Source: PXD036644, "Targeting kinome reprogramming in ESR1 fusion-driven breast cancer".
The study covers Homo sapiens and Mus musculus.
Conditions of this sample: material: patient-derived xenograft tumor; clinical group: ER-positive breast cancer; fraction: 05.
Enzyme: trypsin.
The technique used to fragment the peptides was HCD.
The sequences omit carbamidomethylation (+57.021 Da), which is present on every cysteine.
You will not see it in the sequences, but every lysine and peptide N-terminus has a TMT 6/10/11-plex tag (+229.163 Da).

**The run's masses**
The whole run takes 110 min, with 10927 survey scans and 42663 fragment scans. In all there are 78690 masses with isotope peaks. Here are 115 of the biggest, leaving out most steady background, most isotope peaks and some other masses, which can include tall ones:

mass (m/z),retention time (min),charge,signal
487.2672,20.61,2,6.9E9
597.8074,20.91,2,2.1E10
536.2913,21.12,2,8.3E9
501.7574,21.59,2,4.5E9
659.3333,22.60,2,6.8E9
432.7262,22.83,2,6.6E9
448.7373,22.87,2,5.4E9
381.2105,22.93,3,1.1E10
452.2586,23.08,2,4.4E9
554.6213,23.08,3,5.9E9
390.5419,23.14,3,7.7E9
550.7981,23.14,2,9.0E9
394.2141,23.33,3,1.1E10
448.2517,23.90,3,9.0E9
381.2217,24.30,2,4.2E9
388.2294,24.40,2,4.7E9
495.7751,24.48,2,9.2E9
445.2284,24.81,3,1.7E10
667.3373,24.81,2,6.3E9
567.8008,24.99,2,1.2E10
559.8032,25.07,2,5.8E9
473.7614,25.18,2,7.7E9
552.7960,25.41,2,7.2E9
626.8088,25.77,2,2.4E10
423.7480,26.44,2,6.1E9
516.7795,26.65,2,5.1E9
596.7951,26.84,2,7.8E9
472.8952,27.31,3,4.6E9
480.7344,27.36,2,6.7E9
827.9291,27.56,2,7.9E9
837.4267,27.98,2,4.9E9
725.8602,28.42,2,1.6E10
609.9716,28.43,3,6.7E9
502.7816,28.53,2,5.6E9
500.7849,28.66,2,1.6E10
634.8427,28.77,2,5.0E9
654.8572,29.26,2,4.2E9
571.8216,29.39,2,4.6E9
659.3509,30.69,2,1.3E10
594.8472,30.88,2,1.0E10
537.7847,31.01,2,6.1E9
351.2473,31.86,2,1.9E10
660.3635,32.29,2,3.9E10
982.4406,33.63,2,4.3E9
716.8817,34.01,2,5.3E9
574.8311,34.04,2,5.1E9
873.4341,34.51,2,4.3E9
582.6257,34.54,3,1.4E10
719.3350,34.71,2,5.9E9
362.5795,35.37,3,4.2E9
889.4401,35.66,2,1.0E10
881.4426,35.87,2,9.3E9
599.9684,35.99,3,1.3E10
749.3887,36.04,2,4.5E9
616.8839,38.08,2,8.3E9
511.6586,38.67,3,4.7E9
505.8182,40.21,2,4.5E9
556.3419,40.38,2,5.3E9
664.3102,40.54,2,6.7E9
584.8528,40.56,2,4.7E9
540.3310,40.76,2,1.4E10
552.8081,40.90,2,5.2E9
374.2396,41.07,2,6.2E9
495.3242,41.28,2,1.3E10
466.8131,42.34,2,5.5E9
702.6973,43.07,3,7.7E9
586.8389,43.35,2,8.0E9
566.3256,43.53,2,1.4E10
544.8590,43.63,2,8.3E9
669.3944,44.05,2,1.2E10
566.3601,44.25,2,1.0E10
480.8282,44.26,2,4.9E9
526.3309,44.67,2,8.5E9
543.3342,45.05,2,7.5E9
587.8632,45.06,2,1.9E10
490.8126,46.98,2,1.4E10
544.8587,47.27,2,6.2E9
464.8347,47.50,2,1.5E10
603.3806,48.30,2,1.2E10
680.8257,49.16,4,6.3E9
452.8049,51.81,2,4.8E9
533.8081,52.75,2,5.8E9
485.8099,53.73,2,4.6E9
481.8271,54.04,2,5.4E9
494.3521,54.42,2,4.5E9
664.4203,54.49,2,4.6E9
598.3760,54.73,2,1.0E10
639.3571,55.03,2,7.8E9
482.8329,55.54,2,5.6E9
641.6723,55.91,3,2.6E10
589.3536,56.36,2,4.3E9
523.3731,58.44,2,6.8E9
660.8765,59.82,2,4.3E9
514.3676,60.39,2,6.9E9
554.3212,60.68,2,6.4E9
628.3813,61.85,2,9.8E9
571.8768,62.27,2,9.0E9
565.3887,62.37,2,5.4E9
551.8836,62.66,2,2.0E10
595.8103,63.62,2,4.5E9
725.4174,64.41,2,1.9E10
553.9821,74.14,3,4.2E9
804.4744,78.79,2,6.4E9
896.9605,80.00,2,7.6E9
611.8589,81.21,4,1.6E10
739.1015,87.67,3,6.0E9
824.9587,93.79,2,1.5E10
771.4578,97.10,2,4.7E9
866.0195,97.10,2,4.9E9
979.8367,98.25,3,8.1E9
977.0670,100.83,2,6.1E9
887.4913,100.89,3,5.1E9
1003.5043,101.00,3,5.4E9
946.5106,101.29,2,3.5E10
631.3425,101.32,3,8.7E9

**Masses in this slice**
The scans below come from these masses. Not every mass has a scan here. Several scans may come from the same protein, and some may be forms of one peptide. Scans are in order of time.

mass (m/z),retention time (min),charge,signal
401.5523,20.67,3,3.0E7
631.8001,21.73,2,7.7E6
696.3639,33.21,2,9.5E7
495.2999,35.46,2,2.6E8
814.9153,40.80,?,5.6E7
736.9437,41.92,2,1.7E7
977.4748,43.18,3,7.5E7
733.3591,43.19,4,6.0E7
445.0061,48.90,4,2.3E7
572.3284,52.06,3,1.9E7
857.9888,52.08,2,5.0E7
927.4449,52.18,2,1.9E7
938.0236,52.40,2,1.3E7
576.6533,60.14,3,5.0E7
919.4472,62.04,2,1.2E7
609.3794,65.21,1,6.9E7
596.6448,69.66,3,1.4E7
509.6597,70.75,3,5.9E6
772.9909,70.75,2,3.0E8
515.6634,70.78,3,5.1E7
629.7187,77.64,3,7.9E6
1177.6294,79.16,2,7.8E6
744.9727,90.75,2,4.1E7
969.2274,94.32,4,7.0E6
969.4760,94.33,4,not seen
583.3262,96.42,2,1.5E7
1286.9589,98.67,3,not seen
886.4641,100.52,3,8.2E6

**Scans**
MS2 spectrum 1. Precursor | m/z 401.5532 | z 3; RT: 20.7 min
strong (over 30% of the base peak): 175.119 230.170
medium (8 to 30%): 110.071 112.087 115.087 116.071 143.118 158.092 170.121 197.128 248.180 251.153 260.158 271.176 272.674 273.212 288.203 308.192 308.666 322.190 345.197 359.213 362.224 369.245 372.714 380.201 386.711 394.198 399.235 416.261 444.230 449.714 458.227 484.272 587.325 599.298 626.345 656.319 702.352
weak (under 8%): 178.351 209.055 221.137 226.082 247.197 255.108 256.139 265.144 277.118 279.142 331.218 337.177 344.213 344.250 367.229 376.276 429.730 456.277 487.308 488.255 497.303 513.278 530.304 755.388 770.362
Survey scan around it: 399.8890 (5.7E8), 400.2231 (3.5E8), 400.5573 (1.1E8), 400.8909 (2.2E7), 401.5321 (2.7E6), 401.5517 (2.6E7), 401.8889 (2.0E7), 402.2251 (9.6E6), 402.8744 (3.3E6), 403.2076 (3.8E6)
Leading candidate: DRN[Deamidated]GNQLR
P(correct): 0.99
Protein: Rho guanine nucleotide exchange factor 2 (ARHGEF2, Q92974)
Ions assigned: 175.119 is y1, 288.203 is y2, 416.261 is y3, 530.304 is y4, 587.325 is y5, 702.352 is y6, 429.730 is y7²⁺, 345.197 is b1, 251.153 is b2²⁺, 308.666 is b3²⁺, 337.177 is b4²⁺, 394.198 is b5²⁺, 458.227 is b6²⁺, 158.092 is y1-NH3, 271.176 is y2-NH3, 399.235 is y3-NH3, 513.278 is y4-NH3, 484.272 is b2-NH3, 599.298 is b3-NH3, 656.319 is b4-NH3, 770.362 is b5-NH3, 449.714 is b6-NH3²⁺, 112.087 is immonium R-NH3, 230.170 is whole tag

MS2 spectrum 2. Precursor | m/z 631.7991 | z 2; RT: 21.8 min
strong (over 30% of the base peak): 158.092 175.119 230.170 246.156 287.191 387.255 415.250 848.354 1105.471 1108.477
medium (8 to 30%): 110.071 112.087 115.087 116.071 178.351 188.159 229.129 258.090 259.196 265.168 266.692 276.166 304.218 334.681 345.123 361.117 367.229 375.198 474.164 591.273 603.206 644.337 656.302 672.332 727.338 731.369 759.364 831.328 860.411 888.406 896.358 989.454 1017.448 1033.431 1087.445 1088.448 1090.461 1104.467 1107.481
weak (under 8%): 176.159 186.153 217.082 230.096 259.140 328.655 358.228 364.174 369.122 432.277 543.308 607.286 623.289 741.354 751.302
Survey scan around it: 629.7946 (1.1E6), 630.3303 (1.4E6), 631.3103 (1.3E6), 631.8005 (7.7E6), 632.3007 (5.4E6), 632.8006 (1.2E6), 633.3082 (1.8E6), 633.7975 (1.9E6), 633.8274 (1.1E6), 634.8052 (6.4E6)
Leading candidate: HCEAMETR
P(correct): 0.90
Protein: Bridge-like lipid transfer protein family member 3A (BLTP3A, Q6BDS2)
Ions assigned: 175.119 is y1, 276.166 is y2, 607.286 is y5, 896.358 is y7, 367.229 is b1, 656.302 is b3, 727.338 is b4, 364.174 is b4²⁺, 158.092 is y1-NH3, 259.140 is y2-NH3, 110.071 is immonium H, 112.087 is immonium R-NH3, 230.170 is whole tag

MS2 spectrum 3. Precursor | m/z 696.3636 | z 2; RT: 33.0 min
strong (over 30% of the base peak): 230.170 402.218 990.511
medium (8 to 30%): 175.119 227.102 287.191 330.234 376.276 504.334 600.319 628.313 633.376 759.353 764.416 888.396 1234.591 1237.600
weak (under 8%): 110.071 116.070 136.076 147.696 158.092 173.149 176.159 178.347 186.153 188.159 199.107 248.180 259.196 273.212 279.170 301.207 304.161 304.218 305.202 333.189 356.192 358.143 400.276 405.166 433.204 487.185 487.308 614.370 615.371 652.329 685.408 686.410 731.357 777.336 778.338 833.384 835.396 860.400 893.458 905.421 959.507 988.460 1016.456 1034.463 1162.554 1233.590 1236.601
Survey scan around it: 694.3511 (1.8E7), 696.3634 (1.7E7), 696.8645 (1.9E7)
Leading candidate: GDPEMEQK
P(correct): 0.99
Protein: Phosphoribosylformylglycinamidine synthase (PFAS, O15067)
Ions assigned: 376.276 is y1, 504.334 is y2, 633.376 is y3, 764.416 is y4, 893.458 is y5, 990.511 is y6, 287.191 is b1, 402.218 is b2, 628.313 is b4, 759.353 is b5, 888.396 is b6, 1016.456 is b7, 487.308 is y2-NH3, 615.371 is y3-H2O, 259.196 is a1, 600.319 is a4, 731.357 is a5, 860.400 is a6, 988.460 is a7, 199.107 is internal-PE-CO, 227.102 is internal-PE, 358.143 is internal-PEM, 487.185 is internal-PEME, 230.170 is whole tag

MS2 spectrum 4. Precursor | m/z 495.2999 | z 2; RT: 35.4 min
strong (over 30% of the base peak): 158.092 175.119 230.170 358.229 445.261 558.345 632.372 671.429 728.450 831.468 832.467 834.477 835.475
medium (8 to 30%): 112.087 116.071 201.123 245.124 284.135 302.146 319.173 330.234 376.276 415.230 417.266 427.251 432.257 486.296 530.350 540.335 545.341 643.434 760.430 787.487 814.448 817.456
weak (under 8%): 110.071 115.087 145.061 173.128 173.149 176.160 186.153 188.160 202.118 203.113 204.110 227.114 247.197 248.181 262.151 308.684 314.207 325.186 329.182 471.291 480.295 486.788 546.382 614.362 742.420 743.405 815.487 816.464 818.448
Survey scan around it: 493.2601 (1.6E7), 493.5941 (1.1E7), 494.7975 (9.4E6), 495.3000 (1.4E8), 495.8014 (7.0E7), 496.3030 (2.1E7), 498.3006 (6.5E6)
Leading candidate: QSLLGSR
P(correct): 0.99
Protein: Rho guanine nucleotide exchange factor 2 (ARHGEF2, Q92974)
Ions assigned: 175.119 is y1, 262.151 is y2, 319.173 is y3, 432.257 is y4, 545.341 is y5, 632.372 is y6, 358.229 is b1, 445.261 is b2, 558.345 is b3, 671.429 is b4, 728.450 is b5, 815.487 is b6, 158.092 is y1-NH3, 245.124 is y2-NH3, 302.146 is y3-NH3, 415.230 is y4-NH3, 614.362 is y6-H2O, 427.251 is b2-H2O, 540.335 is b3-H2O, 330.234 is a1, 417.266 is a2, 530.350 is a3, 643.434 is a4, 787.487 is a6, 486.296 is parent-H2O²⁺, 486.788 is parent-NH3²⁺, 145.061 is internal-GS, 173.128 is internal-SL-CO, 201.123 is internal-SL, 314.207 is internal-SLL, 112.087 is immonium R-NH3, 230.170 is whole tag

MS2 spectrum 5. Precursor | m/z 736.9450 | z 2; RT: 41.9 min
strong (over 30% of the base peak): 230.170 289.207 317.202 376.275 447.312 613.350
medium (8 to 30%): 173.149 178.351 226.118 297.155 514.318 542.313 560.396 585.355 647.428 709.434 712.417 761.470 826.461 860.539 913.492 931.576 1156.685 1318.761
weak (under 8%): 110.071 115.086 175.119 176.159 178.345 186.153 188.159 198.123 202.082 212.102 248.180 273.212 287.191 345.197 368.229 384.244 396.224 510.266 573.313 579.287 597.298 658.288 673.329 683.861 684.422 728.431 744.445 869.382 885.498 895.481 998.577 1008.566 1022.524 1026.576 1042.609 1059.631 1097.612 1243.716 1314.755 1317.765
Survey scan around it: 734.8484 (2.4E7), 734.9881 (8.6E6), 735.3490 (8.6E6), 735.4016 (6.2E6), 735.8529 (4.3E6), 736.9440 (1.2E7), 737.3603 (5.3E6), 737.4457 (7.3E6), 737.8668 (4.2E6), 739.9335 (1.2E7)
Leading candidate: SPQAVNSIAK
P(correct): 0.99
Protein: Sorcin (SRI, P30626)
Ions assigned: 376.275 is y1, 447.312 is y2, 560.396 is y3, 647.428 is y4, 761.470 is y5, 860.539 is y6, 931.576 is y7, 1059.631 is y8, 1156.685 is y9, 317.202 is b1, 542.313 is b3, 613.350 is b4, 712.417 is b5, 826.461 is b6, 913.492 is b7, 1026.576 is b8, 1097.612 is b9, 744.445 is y5-NH3, 1042.609 is y8-NH3, 895.481 is b7-H2O, 1008.566 is b8-H2O, 289.207 is a1, 514.318 is a3, 585.355 is a4, 684.422 is a5, 885.498 is a7, 998.577 is a8, 728.431 is parent-NH3²⁺, 198.123 is internal-PQ-CO, 202.082 is internal-NS, 226.118 is internal-PQ, 297.155 is internal-PQA, 396.224 is internal-PQAV, 510.266 is internal-PQAVN, 597.298 is internal-PQAVNS, 230.170 is whole tag

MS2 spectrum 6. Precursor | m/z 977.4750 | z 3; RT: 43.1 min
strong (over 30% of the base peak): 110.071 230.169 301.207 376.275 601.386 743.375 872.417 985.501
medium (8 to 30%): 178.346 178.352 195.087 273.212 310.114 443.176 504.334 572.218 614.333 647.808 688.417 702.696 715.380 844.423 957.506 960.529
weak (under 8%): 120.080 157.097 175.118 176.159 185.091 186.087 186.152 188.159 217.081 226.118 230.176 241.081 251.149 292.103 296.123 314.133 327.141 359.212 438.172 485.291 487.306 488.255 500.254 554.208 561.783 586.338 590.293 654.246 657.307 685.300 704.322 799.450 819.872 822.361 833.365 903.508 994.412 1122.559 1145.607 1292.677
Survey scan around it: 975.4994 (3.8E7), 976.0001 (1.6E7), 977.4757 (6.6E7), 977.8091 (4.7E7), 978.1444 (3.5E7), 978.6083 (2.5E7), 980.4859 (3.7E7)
Leading candidate: APSEEELHGDQTDFGQGSQSPQK
P(correct): 0.99
Protein: Protein phosphatase Slingshot homolog 3 (SSH3, Q8TE77)
Ions assigned: 376.275 is y1, 504.334 is y2, 601.386 is y3, 688.417 is y4, 903.508 is y6, 960.529 is y7, 1145.607 is y9, 1292.677 is y10, 301.207 is b1, 485.291 is b3, 614.333 is b4, 743.375 is b5, 872.417 is b6, 985.501 is b7, 1122.559 is b8, 561.783 is b8²⁺, 590.293 is b9²⁺, 647.808 is b10²⁺, 819.872 is b13²⁺, 487.306 is y2-NH3, 799.450 is y5-NH3, 273.212 is a1, 586.338 is a4, 715.380 is a5, 844.423 is a6, 957.506 is a7, 157.097 is internal-PS-CO, 185.091 is internal-PS, 186.087 is internal-GQ, 195.087 is internal-HG, 217.081 is internal-SE, 226.118 is internal-PQ, 251.149 is internal-LH, 296.123 is internal-PSE-H2O, 310.114 is internal-HGD, 314.133 is internal-PSE, 438.172 is internal-HGDQ, 443.176 is internal-PSEE, 572.218 is internal-PSEEE, 685.300 is internal-PSEEEL, 110.071 is immonium H, 120.080 is immonium F, 230.169 is whole tag

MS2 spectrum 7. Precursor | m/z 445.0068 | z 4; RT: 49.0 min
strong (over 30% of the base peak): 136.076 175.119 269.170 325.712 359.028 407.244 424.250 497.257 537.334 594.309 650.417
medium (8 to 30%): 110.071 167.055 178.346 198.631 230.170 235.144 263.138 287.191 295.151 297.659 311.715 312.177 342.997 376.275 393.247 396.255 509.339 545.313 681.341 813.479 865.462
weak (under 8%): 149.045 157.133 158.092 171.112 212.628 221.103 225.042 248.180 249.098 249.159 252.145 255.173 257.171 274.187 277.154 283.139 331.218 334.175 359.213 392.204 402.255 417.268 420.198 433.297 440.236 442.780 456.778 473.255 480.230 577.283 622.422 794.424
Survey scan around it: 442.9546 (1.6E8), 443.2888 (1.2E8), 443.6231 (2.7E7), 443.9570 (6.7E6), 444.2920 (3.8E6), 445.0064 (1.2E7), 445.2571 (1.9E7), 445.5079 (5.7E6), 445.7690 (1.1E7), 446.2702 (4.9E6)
Leading candidate: GHLLYVALSPGQHR
P(correct): 0.99
Protein: Phosphoribosylformylglycinamidine synthase (PFAS, O15067)
Ions assigned: 175.119 is y1, 312.177 is y2, 440.236 is y3, 497.257 is y4, 594.309 is y5, 297.659 is y5²⁺, 681.341 is y6, 794.424 is y7, 865.462 is y8, 287.191 is b1, 424.250 is b2, 212.628 is b2²⁺, 537.334 is b3, 269.170 is b3²⁺, 650.417 is b4, 325.712 is b4²⁺, 813.479 is b5, 407.244 is b5²⁺, 456.778 is b6²⁺, 158.092 is y1-NH3, 295.151 is y2-NH3, 480.230 is y4-NH3, 577.283 is y5-NH3, 396.255 is a2, 509.339 is a3, 622.422 is a4, 171.112 is internal-VA, 235.144 is internal-YV-CO, 249.159 is internal-LY-CO, 263.138 is internal-YV, 277.154 is internal-LY, 283.139 is internal-PGQ, 334.175 is internal-YVA, 420.198 is internal-PGQH, 110.071 is immonium H, 136.076 is immonium Y, 230.170 is whole tag

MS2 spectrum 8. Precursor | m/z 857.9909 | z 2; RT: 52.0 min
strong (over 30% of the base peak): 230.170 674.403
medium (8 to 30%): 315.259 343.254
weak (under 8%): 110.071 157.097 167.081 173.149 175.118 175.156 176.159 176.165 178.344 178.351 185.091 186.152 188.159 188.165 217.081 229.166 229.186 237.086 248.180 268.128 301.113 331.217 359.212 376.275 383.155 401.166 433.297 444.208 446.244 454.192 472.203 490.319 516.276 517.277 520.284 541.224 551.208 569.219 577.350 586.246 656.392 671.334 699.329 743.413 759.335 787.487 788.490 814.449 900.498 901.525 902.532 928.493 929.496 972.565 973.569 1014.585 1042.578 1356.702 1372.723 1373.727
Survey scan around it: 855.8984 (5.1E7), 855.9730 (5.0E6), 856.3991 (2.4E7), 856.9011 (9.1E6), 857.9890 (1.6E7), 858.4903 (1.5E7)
Leading candidate: IPSTDANLPSGGK
P(correct): 0.99
Protein: Ras-related protein Rab-22A (RAB22A, Q9UL26)
Ions assigned: 376.275 is y1, 433.297 is y2, 490.319 is y3, 577.350 is y4, 674.403 is y5, 787.487 is y6, 901.525 is y7, 972.565 is y8, 1372.723 is y12, 343.254 is b1, 743.413 is b5, 814.449 is b6, 928.493 is b7, 656.392 is y5-H2O, 315.259 is a1, 900.498 is a7, 301.113 is internal-DAN, 401.166 is internal-PSTD, 472.203 is internal-PSTDA, 586.246 is internal-PSTDAN, 230.170 is whole tag

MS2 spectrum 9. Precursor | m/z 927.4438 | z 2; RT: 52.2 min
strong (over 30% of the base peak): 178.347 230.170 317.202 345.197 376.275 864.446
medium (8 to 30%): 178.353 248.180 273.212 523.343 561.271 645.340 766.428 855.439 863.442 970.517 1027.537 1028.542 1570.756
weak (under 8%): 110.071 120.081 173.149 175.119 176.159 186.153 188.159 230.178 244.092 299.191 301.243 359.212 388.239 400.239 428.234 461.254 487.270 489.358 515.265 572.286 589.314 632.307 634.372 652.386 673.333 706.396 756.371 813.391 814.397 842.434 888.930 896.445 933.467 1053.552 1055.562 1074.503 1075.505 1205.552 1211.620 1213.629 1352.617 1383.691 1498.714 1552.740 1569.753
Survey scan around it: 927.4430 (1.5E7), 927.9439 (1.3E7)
Leading candidate: DM[Oxidation]SGTM[Oxidation]GFNEFK
P(correct): 0.99
Protein: Sorcin (SRI, P30626)
Ions assigned: 376.275 is y1, 523.343 is y2, 652.386 is y3, 766.428 is y4, 970.517 is y6, 345.197 is b1, 634.372 is y3-H2O, 1053.552 is y7-CH4SO, 1211.620 is y9-CH4SO, 428.234 is b2-CH4SO, 515.265 is b3-CH4SO, 572.286 is b4-CH4SO, 673.333 is b5-CH4SO, 317.202 is a1, 120.081 is immonium F, 230.170 is whole tag

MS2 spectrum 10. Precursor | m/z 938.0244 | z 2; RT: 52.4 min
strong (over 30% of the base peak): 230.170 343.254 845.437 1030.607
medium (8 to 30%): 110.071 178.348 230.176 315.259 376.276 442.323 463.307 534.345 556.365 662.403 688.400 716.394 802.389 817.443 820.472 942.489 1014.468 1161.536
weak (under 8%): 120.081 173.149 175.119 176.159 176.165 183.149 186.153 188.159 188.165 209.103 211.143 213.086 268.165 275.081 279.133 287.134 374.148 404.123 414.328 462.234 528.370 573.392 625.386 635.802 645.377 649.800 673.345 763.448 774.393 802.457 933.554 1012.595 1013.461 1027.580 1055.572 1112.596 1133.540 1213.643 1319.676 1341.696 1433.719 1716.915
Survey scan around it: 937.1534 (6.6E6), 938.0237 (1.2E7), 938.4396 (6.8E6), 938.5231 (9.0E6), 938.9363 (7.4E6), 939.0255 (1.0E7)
Leading candidate: LVNCEPIGTQASK
P(correct): 0.99
Protein: Dystonin (DST, Q03001)
Ions assigned: 376.276 is y1, 463.307 is y2, 534.345 is y3, 662.403 is y4, 763.448 is y5, 820.472 is y6, 933.554 is y7, 1030.607 is y8, 1319.676 is y10, 1433.719 is y11, 343.254 is b1, 442.323 is b2, 556.365 is b3, 716.394 is b4, 845.437 is b5, 942.489 is b6, 1055.572 is b7, 1112.596 is b8, 1213.643 is b9, 1341.696 is b10, 645.377 is y4-NH3, 802.457 is y6-H2O, 1012.595 is y8-H2O, 315.259 is a1, 414.328 is a2, 528.370 is a3, 688.400 is a4, 817.443 is a5, 1027.580 is a7, 183.149 is internal-PI-CO, 211.143 is internal-PI, 268.165 is internal-PIG, 275.081 is internal-NC, 287.134 is internal-GTQ, 374.148 is internal-VNC, 404.123 is internal-NCE, 230.170 is whole tag

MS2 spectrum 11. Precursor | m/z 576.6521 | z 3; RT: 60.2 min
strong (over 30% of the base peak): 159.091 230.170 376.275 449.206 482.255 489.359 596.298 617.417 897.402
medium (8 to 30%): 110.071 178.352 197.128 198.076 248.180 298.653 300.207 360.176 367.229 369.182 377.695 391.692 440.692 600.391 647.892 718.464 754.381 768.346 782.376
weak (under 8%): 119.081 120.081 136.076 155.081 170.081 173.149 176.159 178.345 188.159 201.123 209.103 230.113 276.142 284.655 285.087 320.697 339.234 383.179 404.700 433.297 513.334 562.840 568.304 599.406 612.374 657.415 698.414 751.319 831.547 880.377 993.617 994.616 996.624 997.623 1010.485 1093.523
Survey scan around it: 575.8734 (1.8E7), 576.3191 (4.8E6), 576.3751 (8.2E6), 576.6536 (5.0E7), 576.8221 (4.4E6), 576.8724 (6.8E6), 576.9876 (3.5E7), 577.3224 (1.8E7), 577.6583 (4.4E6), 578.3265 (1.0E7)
Leading candidate: HDNWDLTQLK
P(correct): 0.99
Protein: Serum paraoxonase/lactonase 3 (PON3, Q15166)
Ions assigned: 376.275 is y1, 489.359 is y2, 617.417 is y3, 718.464 is y4, 831.547 is y5, 367.229 is b1, 482.255 is b2, 596.298 is b3, 298.653 is b3²⁺, 782.376 is b4, 391.692 is b4²⁺, 897.402 is b5, 449.206 is b5²⁺, 1010.485 is b6, 599.406 is y3-H2O, 600.391 is y3-NH3, 383.179 is b4-NH3²⁺, 880.377 is b5-NH3, 440.692 is b5-NH3²⁺, 1093.523 is b7-H2O, 339.234 is a1, 568.304 is a3, 754.381 is a4, 230.113 is internal-TQ, 110.071 is immonium H, 159.091 is immonium W, 230.170 is whole tag

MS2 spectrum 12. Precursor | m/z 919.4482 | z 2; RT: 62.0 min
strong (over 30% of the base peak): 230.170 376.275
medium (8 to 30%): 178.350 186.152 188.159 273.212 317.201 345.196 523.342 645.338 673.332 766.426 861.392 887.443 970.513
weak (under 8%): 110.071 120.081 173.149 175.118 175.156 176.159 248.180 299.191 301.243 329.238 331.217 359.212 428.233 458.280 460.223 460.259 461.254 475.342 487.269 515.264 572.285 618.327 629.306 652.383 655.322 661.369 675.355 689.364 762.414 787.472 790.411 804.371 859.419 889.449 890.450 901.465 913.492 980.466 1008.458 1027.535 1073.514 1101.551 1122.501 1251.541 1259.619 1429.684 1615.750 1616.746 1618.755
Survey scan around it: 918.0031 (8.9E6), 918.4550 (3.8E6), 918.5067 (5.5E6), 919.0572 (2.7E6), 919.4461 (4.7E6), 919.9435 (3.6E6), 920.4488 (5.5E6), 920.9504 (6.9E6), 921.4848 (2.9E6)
Compared with scan 9, this peptide measures about 15.99 Da lighter. Shared peaks include scan 9's b1, y1, y2, y3, y4 and y6.
Leading candidate: DM[Oxidation]SGTMGFNEFK
P(correct): 0.98
Protein: Sorcin (SRI, P30626)
Ions assigned: 376.275 is y1, 523.342 is y2, 652.383 is y3, 766.426 is y4, 913.492 is y5, 970.513 is y6, 1101.551 is y7, 1259.619 is y9, 345.196 is b1, 1429.684 is y11-CH4SO, 428.233 is b2-CH4SO, 515.264 is b3-CH4SO, 572.285 is b4-CH4SO, 673.332 is b5-CH4SO, 804.371 is b6-CH4SO, 861.392 is b7-CH4SO, 1008.458 is b8-CH4SO, 1122.501 is b9-CH4SO, 1251.541 is b10-CH4SO, 317.201 is a1, 887.443 is parent-CH4SO²⁺, 120.081 is immonium F, 230.170 is whole tag

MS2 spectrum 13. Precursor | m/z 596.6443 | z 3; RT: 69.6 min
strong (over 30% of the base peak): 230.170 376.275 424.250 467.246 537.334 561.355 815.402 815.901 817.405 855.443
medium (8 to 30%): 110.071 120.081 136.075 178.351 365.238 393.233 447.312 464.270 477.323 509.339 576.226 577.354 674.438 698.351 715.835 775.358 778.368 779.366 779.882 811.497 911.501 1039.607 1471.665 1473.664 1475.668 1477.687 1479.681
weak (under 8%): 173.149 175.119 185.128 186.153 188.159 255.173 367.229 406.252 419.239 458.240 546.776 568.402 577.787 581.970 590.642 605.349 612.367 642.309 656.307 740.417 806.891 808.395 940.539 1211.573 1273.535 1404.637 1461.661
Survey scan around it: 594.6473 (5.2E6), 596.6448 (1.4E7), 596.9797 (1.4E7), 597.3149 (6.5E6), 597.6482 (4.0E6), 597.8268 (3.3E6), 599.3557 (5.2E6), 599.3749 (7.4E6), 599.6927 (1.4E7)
Leading candidate: YALYDASFETK + a sodium ion in place of a proton (+21.982 Da) (site open)
P(correct): 0.90
Protein: Destrin (DSTN, P60981)
Ions assigned: 376.275 is y1, 477.323 is y2, 467.246 is y6²⁺, 1211.573 is y8, 698.351 is y10²⁺, 393.233 is b1, 464.270 is b2, 577.354 is b3, 740.417 is b4, 855.443 is b5, 458.240 is y6-H2O²⁺, 365.238 is a1, 590.642 is parent-H2O³⁺, 120.081 is immonium F, 136.075 is immonium Y, 230.170 is whole tag

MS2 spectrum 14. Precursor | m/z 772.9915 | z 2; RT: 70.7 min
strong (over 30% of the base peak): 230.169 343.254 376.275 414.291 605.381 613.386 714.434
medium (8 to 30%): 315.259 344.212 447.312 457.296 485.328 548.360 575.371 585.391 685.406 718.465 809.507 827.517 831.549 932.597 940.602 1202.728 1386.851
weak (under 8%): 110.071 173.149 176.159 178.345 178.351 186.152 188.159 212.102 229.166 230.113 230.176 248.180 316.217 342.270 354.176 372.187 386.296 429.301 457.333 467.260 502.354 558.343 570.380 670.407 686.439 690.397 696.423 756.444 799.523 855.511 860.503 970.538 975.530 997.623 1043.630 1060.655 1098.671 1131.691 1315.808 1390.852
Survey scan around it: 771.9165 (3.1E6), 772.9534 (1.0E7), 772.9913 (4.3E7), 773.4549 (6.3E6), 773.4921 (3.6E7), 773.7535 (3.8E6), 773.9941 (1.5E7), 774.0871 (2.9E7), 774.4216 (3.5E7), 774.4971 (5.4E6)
Leading candidate: IAAQTLLGTAK
P(correct): 0.99
Protein: Pyrroline-5-carboxylate reductase 3 (Pycr3, Q9DCC4, Mus musculus)
Ions assigned: 376.275 is y1, 447.312 is y2, 548.360 is y3, 605.381 is y4, 718.465 is y5, 831.549 is y6, 932.597 is y7, 1060.655 is y8, 1131.691 is y9, 1202.728 is y10, 343.254 is b1, 414.291 is b2, 485.328 is b3, 613.386 is b4, 714.434 is b5, 827.517 is b6, 940.602 is b7, 997.623 is b8, 1098.671 is b9, 429.301 is y2-H2O, 1043.630 is y8-NH3, 696.423 is b5-H2O, 809.507 is b6-H2O, 315.259 is a1, 386.296 is a2, 457.333 is a3, 585.391 is a4, 686.439 is a5, 799.523 is a6, 212.102 is internal-QT-H2O, 230.113 is internal-QT, 372.187 is internal-AAQT, 230.169 is whole tag

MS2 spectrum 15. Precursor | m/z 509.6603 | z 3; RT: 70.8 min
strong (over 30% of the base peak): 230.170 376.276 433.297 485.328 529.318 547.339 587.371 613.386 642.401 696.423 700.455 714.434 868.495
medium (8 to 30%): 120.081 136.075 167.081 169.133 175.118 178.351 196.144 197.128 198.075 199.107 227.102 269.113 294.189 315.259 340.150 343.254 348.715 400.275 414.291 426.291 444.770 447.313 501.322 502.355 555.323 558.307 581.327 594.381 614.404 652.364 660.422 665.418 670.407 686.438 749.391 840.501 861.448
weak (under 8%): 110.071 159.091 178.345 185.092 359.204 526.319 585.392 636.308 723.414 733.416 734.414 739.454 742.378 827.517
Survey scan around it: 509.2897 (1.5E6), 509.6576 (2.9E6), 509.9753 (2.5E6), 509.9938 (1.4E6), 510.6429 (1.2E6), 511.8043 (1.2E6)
Compared with scan 14, the neutral mass is about 18.01 Da lighter. The peaks in common include that scan's b1, b2, b3, b4, b5, b6, y1 and y2. Shifted by that mass: scan 14's y4 to 587.371, y5 to 700.455.
Leading candidate: IAAQTLLGT[Dehydrated]AK
P(correct): 0.90
Protein: Pyrroline-5-carboxylate reductase 3 (Pycr3, Q9DCC4, Mus musculus)
Ions assigned: 376.276 is y1, 447.313 is y2, 587.371 is y4, 294.189 is y4²⁺, 700.455 is y5, 343.254 is b1, 414.291 is b2, 485.328 is b3, 613.386 is b4, 714.434 is b5, 827.517 is b6, 696.423 is b5-H2O, 315.259 is a1, 585.392 is a4, 686.438 is a5, 230.170 is whole tag

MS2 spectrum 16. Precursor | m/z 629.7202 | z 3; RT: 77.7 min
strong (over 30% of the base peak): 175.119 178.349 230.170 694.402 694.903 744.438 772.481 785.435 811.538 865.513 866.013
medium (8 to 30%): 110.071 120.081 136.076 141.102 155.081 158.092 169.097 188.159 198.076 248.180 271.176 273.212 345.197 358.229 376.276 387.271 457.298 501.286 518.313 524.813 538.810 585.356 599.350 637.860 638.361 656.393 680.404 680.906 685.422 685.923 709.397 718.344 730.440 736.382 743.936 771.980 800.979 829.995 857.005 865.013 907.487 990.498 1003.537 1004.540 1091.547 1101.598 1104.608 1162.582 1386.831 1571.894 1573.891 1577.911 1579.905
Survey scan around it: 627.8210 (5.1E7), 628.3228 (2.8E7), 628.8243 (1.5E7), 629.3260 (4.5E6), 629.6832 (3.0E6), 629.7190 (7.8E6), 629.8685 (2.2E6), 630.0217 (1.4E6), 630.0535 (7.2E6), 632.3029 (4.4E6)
Leading candidate: DGVW[Dioxidation]KPTLVILR
P(correct): 0.90
Protein: Actin-related protein 2/3 complex subunit 1A (ARPC1A, Q92747)
Ions assigned: 175.119 is y1, 811.538 is y7, 771.980 is y11²⁺, 345.197 is b1, 501.286 is b3, 538.810 is b5²⁺, 637.860 is b7²⁺, 694.402 is b8²⁺, 743.936 is b9²⁺, 158.092 is y1-NH3, 271.176 is y2-NH3, 685.422 is y9-NH3²⁺, 230.170 is whole tag, 638.361 is b7²⁺ 13C, 694.903 is b8²⁺ 13C

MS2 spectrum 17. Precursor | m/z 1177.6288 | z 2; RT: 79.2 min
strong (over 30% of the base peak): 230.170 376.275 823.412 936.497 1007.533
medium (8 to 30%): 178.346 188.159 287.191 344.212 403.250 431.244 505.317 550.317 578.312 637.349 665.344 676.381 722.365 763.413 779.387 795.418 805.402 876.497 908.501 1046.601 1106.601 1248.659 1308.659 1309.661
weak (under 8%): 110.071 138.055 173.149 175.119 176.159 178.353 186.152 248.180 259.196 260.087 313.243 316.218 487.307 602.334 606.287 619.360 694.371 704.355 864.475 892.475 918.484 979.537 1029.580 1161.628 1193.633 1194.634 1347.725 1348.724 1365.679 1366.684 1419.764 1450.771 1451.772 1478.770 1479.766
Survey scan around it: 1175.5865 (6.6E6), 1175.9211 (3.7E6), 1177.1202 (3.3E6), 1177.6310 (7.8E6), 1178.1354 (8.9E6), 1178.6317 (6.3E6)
Leading candidate: GGSFSGTLAVSDGLLSGNEK
P(correct): 0.99
Protein: Keratin, type I cytoskeletal 19 (Krt19, P19001, Mus musculus) (or a close relative)
Ions assigned: 376.275 is y1, 505.317 is y2, 619.360 is y3, 676.381 is y4, 763.413 is y5, 876.497 is y6, 1046.601 is y8, 1161.628 is y9, 1248.659 is y10, 1347.725 is y11, 287.191 is b1, 344.212 is b2, 431.244 is b3, 578.312 is b4, 665.344 is b5, 722.365 is b6, 823.412 is b7, 936.497 is b8, 1007.533 is b9, 1106.601 is b10, 1193.633 is b11, 1308.659 is b12, 1365.679 is b13, 1478.770 is b14, 487.307 is y2-H2O, 602.334 is y3-NH3, 1029.580 is y8-NH3, 704.355 is b6-H2O, 805.402 is b7-H2O, 918.484 is b8-H2O, 259.196 is a1, 316.218 is a2, 403.250 is a3, 550.317 is a4, 637.349 is a5, 694.371 is a6, 795.418 is a7, 908.501 is a8, 979.537 is a9, 1450.771 is a14, 260.087 is internal-SDG, 230.170 is whole tag, 1194.634 is b11 13C, 1309.661 is b12 13C, 1348.724 is y11 13C, 1366.684 is b13 13C, 1451.772 is a14 13C, 1479.766 is b14 13C

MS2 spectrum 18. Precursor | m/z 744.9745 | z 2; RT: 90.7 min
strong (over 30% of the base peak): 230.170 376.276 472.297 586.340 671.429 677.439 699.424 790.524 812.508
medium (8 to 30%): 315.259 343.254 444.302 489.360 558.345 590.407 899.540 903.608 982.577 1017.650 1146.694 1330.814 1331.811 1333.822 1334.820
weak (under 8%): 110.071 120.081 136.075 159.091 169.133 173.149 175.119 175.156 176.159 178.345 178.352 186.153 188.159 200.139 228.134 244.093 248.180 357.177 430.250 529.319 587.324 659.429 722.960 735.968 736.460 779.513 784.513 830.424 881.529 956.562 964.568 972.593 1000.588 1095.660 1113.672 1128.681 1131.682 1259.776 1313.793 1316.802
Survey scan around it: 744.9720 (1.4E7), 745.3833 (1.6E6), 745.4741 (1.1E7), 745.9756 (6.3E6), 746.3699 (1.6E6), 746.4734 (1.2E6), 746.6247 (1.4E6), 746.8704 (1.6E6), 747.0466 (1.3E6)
Leading candidate: LENIISTLK
P(correct): 0.50
Close rivals: IENLISTLK - 0.50
Protein: Dystonin (DST, Q03001) (or a close relative)
Ions assigned, assuming the first: 376.276 is y1, 489.360 is y2, 590.407 is y3, 677.439 is y4, 790.524 is y5, 903.608 is y6, 1017.650 is y7, 1146.694 is y8, 343.254 is b1, 472.297 is b2, 586.340 is b3, 699.424 is b4, 812.508 is b5, 899.540 is b6, 1000.588 is b7, 1113.672 is b8, 659.429 is y4-H2O, 1128.681 is y8-H2O, 881.529 is b6-H2O, 982.577 is b7-H2O, 1095.660 is b8-H2O, 315.259 is a1, 444.302 is a2, 558.345 is a3, 671.429 is a4, 784.513 is a5, 972.593 is a7, 735.968 is parent-H2O²⁺, 736.460 is parent-NH3²⁺, 200.139 is internal-NI-CO, 228.134 is internal-NI, 244.093 is internal-EN, 357.177 is internal-ENI, 230.170 is whole tag

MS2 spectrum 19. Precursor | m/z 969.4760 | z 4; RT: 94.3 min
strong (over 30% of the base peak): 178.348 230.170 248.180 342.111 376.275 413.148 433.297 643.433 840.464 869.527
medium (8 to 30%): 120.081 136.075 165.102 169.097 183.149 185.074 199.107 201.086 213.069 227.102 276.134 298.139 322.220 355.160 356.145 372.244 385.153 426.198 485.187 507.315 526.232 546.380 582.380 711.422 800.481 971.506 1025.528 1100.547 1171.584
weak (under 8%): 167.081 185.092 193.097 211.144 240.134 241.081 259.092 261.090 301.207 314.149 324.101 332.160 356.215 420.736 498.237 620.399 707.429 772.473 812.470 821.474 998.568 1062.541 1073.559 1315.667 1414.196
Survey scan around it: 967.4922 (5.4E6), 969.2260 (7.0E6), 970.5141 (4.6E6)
Leading candidate: AAPLEEMEAPAADAIM[Oxidation]SPEEELDGYEPEPLGK picked at isotope +1
P(correct): 0.60
Close rivals: AAPLEEMEAP[Oxidation]AADAIMSPEEELDGYEPEPLGK picked at isotope +1 - 0.15; AAPLEEMEAPAADAIMSP[Oxidation]EEELDGYEPEPLGK picked at isotope +1 - 0.15
Protein: Induced myeloid leukemia cell differentiation protein Mcl-1 (MCL1, Q07820)
Ions assigned, assuming the first: 376.275 is y1, 433.297 is y2, 546.380 is y3, 643.433 is y4, 322.220 is y4²⁺, 772.473 is y5, 869.527 is y6, 998.568 is y7, 301.207 is b1, 372.244 is b2, 582.380 is b4, 711.422 is b5, 840.464 is b6, 971.506 is b7, 1100.547 is b8, 1171.584 is b9, 1315.667 is y10-H2O, 812.470 is a6, 240.134 is internal-APA, 298.139 is internal-EAP, 355.160 is internal-PAAD, 356.145 is internal-PEE, 426.198 is internal-PAADA, 485.187 is internal-PEEE, 136.075 is immonium Y, 230.170 is whole tag

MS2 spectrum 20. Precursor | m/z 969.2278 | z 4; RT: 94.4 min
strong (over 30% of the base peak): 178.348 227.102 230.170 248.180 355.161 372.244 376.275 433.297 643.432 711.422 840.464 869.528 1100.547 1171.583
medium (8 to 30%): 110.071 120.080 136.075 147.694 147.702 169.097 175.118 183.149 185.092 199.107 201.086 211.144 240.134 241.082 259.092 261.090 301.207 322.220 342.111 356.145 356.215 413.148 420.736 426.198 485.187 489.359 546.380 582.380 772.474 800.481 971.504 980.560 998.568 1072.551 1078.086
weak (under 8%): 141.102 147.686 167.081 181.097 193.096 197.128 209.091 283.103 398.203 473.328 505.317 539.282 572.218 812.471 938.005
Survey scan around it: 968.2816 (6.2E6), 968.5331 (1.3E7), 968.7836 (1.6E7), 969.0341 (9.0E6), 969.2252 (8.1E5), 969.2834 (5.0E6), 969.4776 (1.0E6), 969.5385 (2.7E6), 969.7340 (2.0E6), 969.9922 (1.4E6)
Leading candidate: AAPLEEMEAPAADAIM[Oxidation]SPEEELDGYEPEPLGK
P(correct): 0.90
Protein: Induced myeloid leukemia cell differentiation protein Mcl-1 (MCL1, Q07820)
Ions assigned: 376.275 is y1, 433.297 is y2, 546.380 is y3, 643.432 is y4, 322.220 is y4²⁺, 772.474 is y5, 869.528 is y6, 998.568 is y7, 301.207 is b1, 372.244 is b2, 582.380 is b4, 711.422 is b5, 840.464 is b6, 971.504 is b7, 1100.547 is b8, 1171.583 is b9, 980.560 is y7-H2O, 812.471 is a6, 1072.551 is a8, 141.102 is internal-AP-CO, 167.081 is internal-SP-H2O, 169.097 is internal-AP, 183.149 is internal-PL-CO, 185.092 is internal-SP, 199.107 is internal-PE-CO, 201.086 is internal-EA, 209.091 is internal-PE-H2O, 211.144 is internal-PL, 227.102 is internal-PE, 240.134 is internal-APA, 241.082 is internal-EE-H2O, 259.092 is internal-EE, 261.090 is internal-EM, 355.161 is internal-PAAD, 356.145 is internal-PEE, 426.198 is internal-PAADA, 485.187 is internal-PEEE, 539.282 is internal-PAADAI, 136.075 is immonium Y, 230.170 is whole tag

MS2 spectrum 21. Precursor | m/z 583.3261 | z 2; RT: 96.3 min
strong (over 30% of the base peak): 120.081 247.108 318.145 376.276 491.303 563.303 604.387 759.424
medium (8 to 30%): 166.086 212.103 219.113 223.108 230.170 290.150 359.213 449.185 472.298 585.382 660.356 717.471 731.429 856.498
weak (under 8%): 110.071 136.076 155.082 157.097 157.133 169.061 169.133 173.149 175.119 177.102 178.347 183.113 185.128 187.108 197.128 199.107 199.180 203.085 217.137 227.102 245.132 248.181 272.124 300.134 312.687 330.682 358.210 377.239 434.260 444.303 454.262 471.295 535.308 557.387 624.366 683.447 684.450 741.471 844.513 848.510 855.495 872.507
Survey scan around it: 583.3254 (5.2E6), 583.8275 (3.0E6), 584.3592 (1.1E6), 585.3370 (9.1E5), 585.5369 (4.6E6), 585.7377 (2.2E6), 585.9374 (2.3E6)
Leading candidate: FGEPVLAGF
P(correct): 0.99
Protein: Phosphoribosylformylglycinamidine synthase (PFAS, O15067)
Ions assigned: 166.086 is y1, 223.108 is y2, 377.239 is b1, 434.260 is b2, 563.303 is b3, 660.356 is b4, 759.424 is b5, 872.507 is b6, 535.308 is a3, 731.429 is a5, 844.513 is a6, 120.081 is immonium F, 230.170 is whole tag

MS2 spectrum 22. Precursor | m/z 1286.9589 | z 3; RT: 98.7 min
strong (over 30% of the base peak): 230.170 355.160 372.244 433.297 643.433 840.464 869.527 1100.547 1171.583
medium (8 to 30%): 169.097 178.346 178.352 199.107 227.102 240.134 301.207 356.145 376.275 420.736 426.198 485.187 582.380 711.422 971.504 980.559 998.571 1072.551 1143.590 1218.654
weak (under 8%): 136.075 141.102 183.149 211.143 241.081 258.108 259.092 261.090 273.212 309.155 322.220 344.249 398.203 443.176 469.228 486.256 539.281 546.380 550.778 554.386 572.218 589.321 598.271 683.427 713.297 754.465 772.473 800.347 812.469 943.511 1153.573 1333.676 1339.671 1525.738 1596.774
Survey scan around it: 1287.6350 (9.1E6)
Leading candidate: AAPLEEMEAPAADAIMSPEEELDGYEPEPLGK picked at isotope +1
P(correct): 0.99
Protein: Induced myeloid leukemia cell differentiation protein Mcl-1 (MCL1, Q07820)
Ions assigned: 376.275 is y1, 433.297 is y2, 546.380 is y3, 643.433 is y4, 322.220 is y4²⁺, 772.473 is y5, 869.527 is y6, 998.571 is y7, 1218.654 is y9, 1333.676 is y10, 301.207 is b1, 372.244 is b2, 582.380 is b4, 711.422 is b5, 840.464 is b6, 971.504 is b7, 1100.547 is b8, 1171.583 is b9, 1339.671 is b11, 1525.738 is b13, 1596.774 is b14, 754.465 is y5-H2O, 980.559 is y7-H2O, 1153.573 is b9-H2O, 273.212 is a1, 344.249 is a2, 554.386 is a4, 683.427 is a5, 812.469 is a6, 943.511 is a7, 1072.551 is a8, 1143.590 is a9, 141.102 is internal-AP-CO, 169.097 is internal-AP, 183.149 is internal-PL-CO, 199.107 is internal-PE-CO, 211.143 is internal-PL, 227.102 is internal-PE, 240.134 is internal-APA, 241.081 is internal-EE-H2O, 258.108 is internal-AAD, 259.092 is internal-EE, 261.090 is internal-EM, 355.160 is internal-PAAD, 356.145 is internal-PEE, 426.198 is internal-PAADA, 443.176 is internal-SPEE, 469.228 is internal-PLEE, 485.187 is internal-PEEE, 539.281 is internal-PAADAI, 598.271 is internal-PEEEL, 713.297 is internal-PEEELD, 136.075 is immonium Y, 230.170 is whole tag

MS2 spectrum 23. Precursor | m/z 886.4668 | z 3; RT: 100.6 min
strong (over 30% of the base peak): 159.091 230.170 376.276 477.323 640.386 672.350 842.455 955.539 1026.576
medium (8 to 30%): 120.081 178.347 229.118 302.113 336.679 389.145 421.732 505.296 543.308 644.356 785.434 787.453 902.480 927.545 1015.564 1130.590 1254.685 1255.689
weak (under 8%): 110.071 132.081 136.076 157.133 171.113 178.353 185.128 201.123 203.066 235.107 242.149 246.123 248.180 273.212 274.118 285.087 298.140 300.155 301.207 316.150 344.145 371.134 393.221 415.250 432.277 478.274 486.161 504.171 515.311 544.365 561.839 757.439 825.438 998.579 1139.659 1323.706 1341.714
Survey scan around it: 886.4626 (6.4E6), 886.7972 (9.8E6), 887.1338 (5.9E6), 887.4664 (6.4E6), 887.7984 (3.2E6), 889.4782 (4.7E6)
Leading candidate: ANQELGLALDSWDLDFYTK
P(correct): 0.99
Protein: Phosphoribosylformylglycinamidine synthase (PFAS, O15067)
Ions assigned: 376.276 is y1, 477.323 is y2, 640.386 is y3, 787.453 is y4, 902.480 is y5, 1015.564 is y6, 1130.590 is y7, 301.207 is b1, 415.250 is b2, 543.308 is b3, 672.350 is b4, 785.434 is b5, 842.455 is b6, 955.539 is b7, 1026.576 is b8, 1139.659 is b9, 1254.685 is b10, 1341.714 is b11, 1323.706 is b11-H2O, 273.212 is a1, 515.311 is a3, 644.356 is a4, 757.439 is a5, 927.545 is a7, 998.579 is a8, 157.133 is internal-LA-CO, 171.113 is internal-LG, 185.128 is internal-LA, 201.123 is internal-LD-CO, 203.066 is internal-DS, 229.118 is internal-LD, 242.149 is internal-GLA, 246.123 is internal-SW-CO, 274.118 is internal-SW, 298.140 is internal-LDS-H2O, 300.155 is internal-ELG, 302.113 is internal-WD, 316.150 is internal-LDS, 344.145 is internal-DLD, 371.134 is internal-DSW-H2O, 389.145 is internal-DSW, 504.171 is internal-DSWD, 120.081 is immonium F, 136.076 is immonium Y, 159.091 is immonium W, 230.170 is whole tag, 1255.689 is b10 13C

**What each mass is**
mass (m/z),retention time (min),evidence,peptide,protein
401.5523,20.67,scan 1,DRN[Deamidated]GNQLR,ARHGEF2
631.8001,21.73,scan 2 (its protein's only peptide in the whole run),HCEAMETR,BLTP3A (rests on one peptide)
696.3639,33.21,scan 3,GDPEMEQK,PFAS
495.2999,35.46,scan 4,QSLLGSR,ARHGEF2
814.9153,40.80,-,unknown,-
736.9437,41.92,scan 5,SPQAVNSIAK,SRI
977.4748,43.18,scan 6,APSEEELHGDQTDFGQGSQSPQK,SSH3
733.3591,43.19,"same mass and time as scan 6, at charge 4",APSEEELHGDQTDFGQGSQSPQK,SSH3
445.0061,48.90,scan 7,GHLLYVALSPGQHR,PFAS
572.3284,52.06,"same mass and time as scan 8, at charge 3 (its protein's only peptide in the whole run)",IPSTDANLPSGGK,RAB22A (rests on one peptide)
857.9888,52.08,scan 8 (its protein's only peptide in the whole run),IPSTDANLPSGGK,RAB22A (rests on one peptide)
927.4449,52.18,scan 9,DM[Oxidation]SGTM[Oxidation]GFNEFK,SRI
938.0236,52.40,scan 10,LVNCEPIGTQASK,DST
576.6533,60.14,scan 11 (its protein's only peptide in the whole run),HDNWDLTQLK,PON3 (rests on one peptide)
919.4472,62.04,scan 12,DM[Oxidation]SGTMGFNEFK,SRI
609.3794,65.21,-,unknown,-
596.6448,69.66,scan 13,YALYDASFETK with a sodium ion in place of a proton (+21.982 Da); the site is not settled,DSTN
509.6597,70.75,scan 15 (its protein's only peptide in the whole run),IAAQTLLGT[Dehydrated]AK,Pycr3 (rests on one peptide)
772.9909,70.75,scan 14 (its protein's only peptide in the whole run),IAAQTLLGTAK,Pycr3 (rests on one peptide)
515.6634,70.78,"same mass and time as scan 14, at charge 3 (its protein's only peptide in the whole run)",IAAQTLLGTAK,Pycr3 (rests on one peptide)
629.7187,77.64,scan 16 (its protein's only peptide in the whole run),DGVW[Dioxidation]KPTLVILR,ARPC1A (rests on one peptide)
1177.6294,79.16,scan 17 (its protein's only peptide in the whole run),GGSFSGTLAVSDGLLSGNEK,Krt19 (or a close relative) (rests on one peptide)
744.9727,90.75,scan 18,LENIISTLK (I or L uncertain),DST (or a close relative)
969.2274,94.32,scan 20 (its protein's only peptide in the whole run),AAPLEEMEAPAADAIM[Oxidation]SPEEELDGYEPEPLGK,MCL1 (rests on one peptide)
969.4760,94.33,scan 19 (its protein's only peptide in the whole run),AAPLEEMEAPAADAIM[Oxidation]SPEEELDGYEPEPLGK picked at isotope +1 (site uncertain),MCL1 (rests on one peptide)
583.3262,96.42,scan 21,FGEPVLAGF,PFAS
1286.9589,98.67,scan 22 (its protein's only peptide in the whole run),AAPLEEMEAPAADAIMSPEEELDGYEPEPLGK picked at isotope +1,MCL1 (rests on one peptide)
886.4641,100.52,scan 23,ANQELGLALDSWDLDFYTK,PFAS

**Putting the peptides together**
- Scans 1 and 4: 2 peptides of Rho guanine nucleotide exchange factor 2 (ARHGEF2, Q92974). These scans cover residues 132-138 and 725-732 of its 986 residues.
- Scans 3, 7, 21 and 23: 4 peptides of Phosphoribosylformylglycinamidine synthase (PFAS, O15067). These scans cover residues 187-205, 396-404, 487-494 and 849-862 of its 1338 residues.
- Scans 5, 9 and 12: 2 peptides of Sorcin (SRI, P30626). These scans cover residues 85-96 and 137-146 of its 198 residues.
- Scans 10 and 18: 2 peptides of Dystonin (DST, Q03001). These scans cover residues 1208-1216 and 5524-5536 of its 7570 residues. 1 of the peptides could also come from a close relative.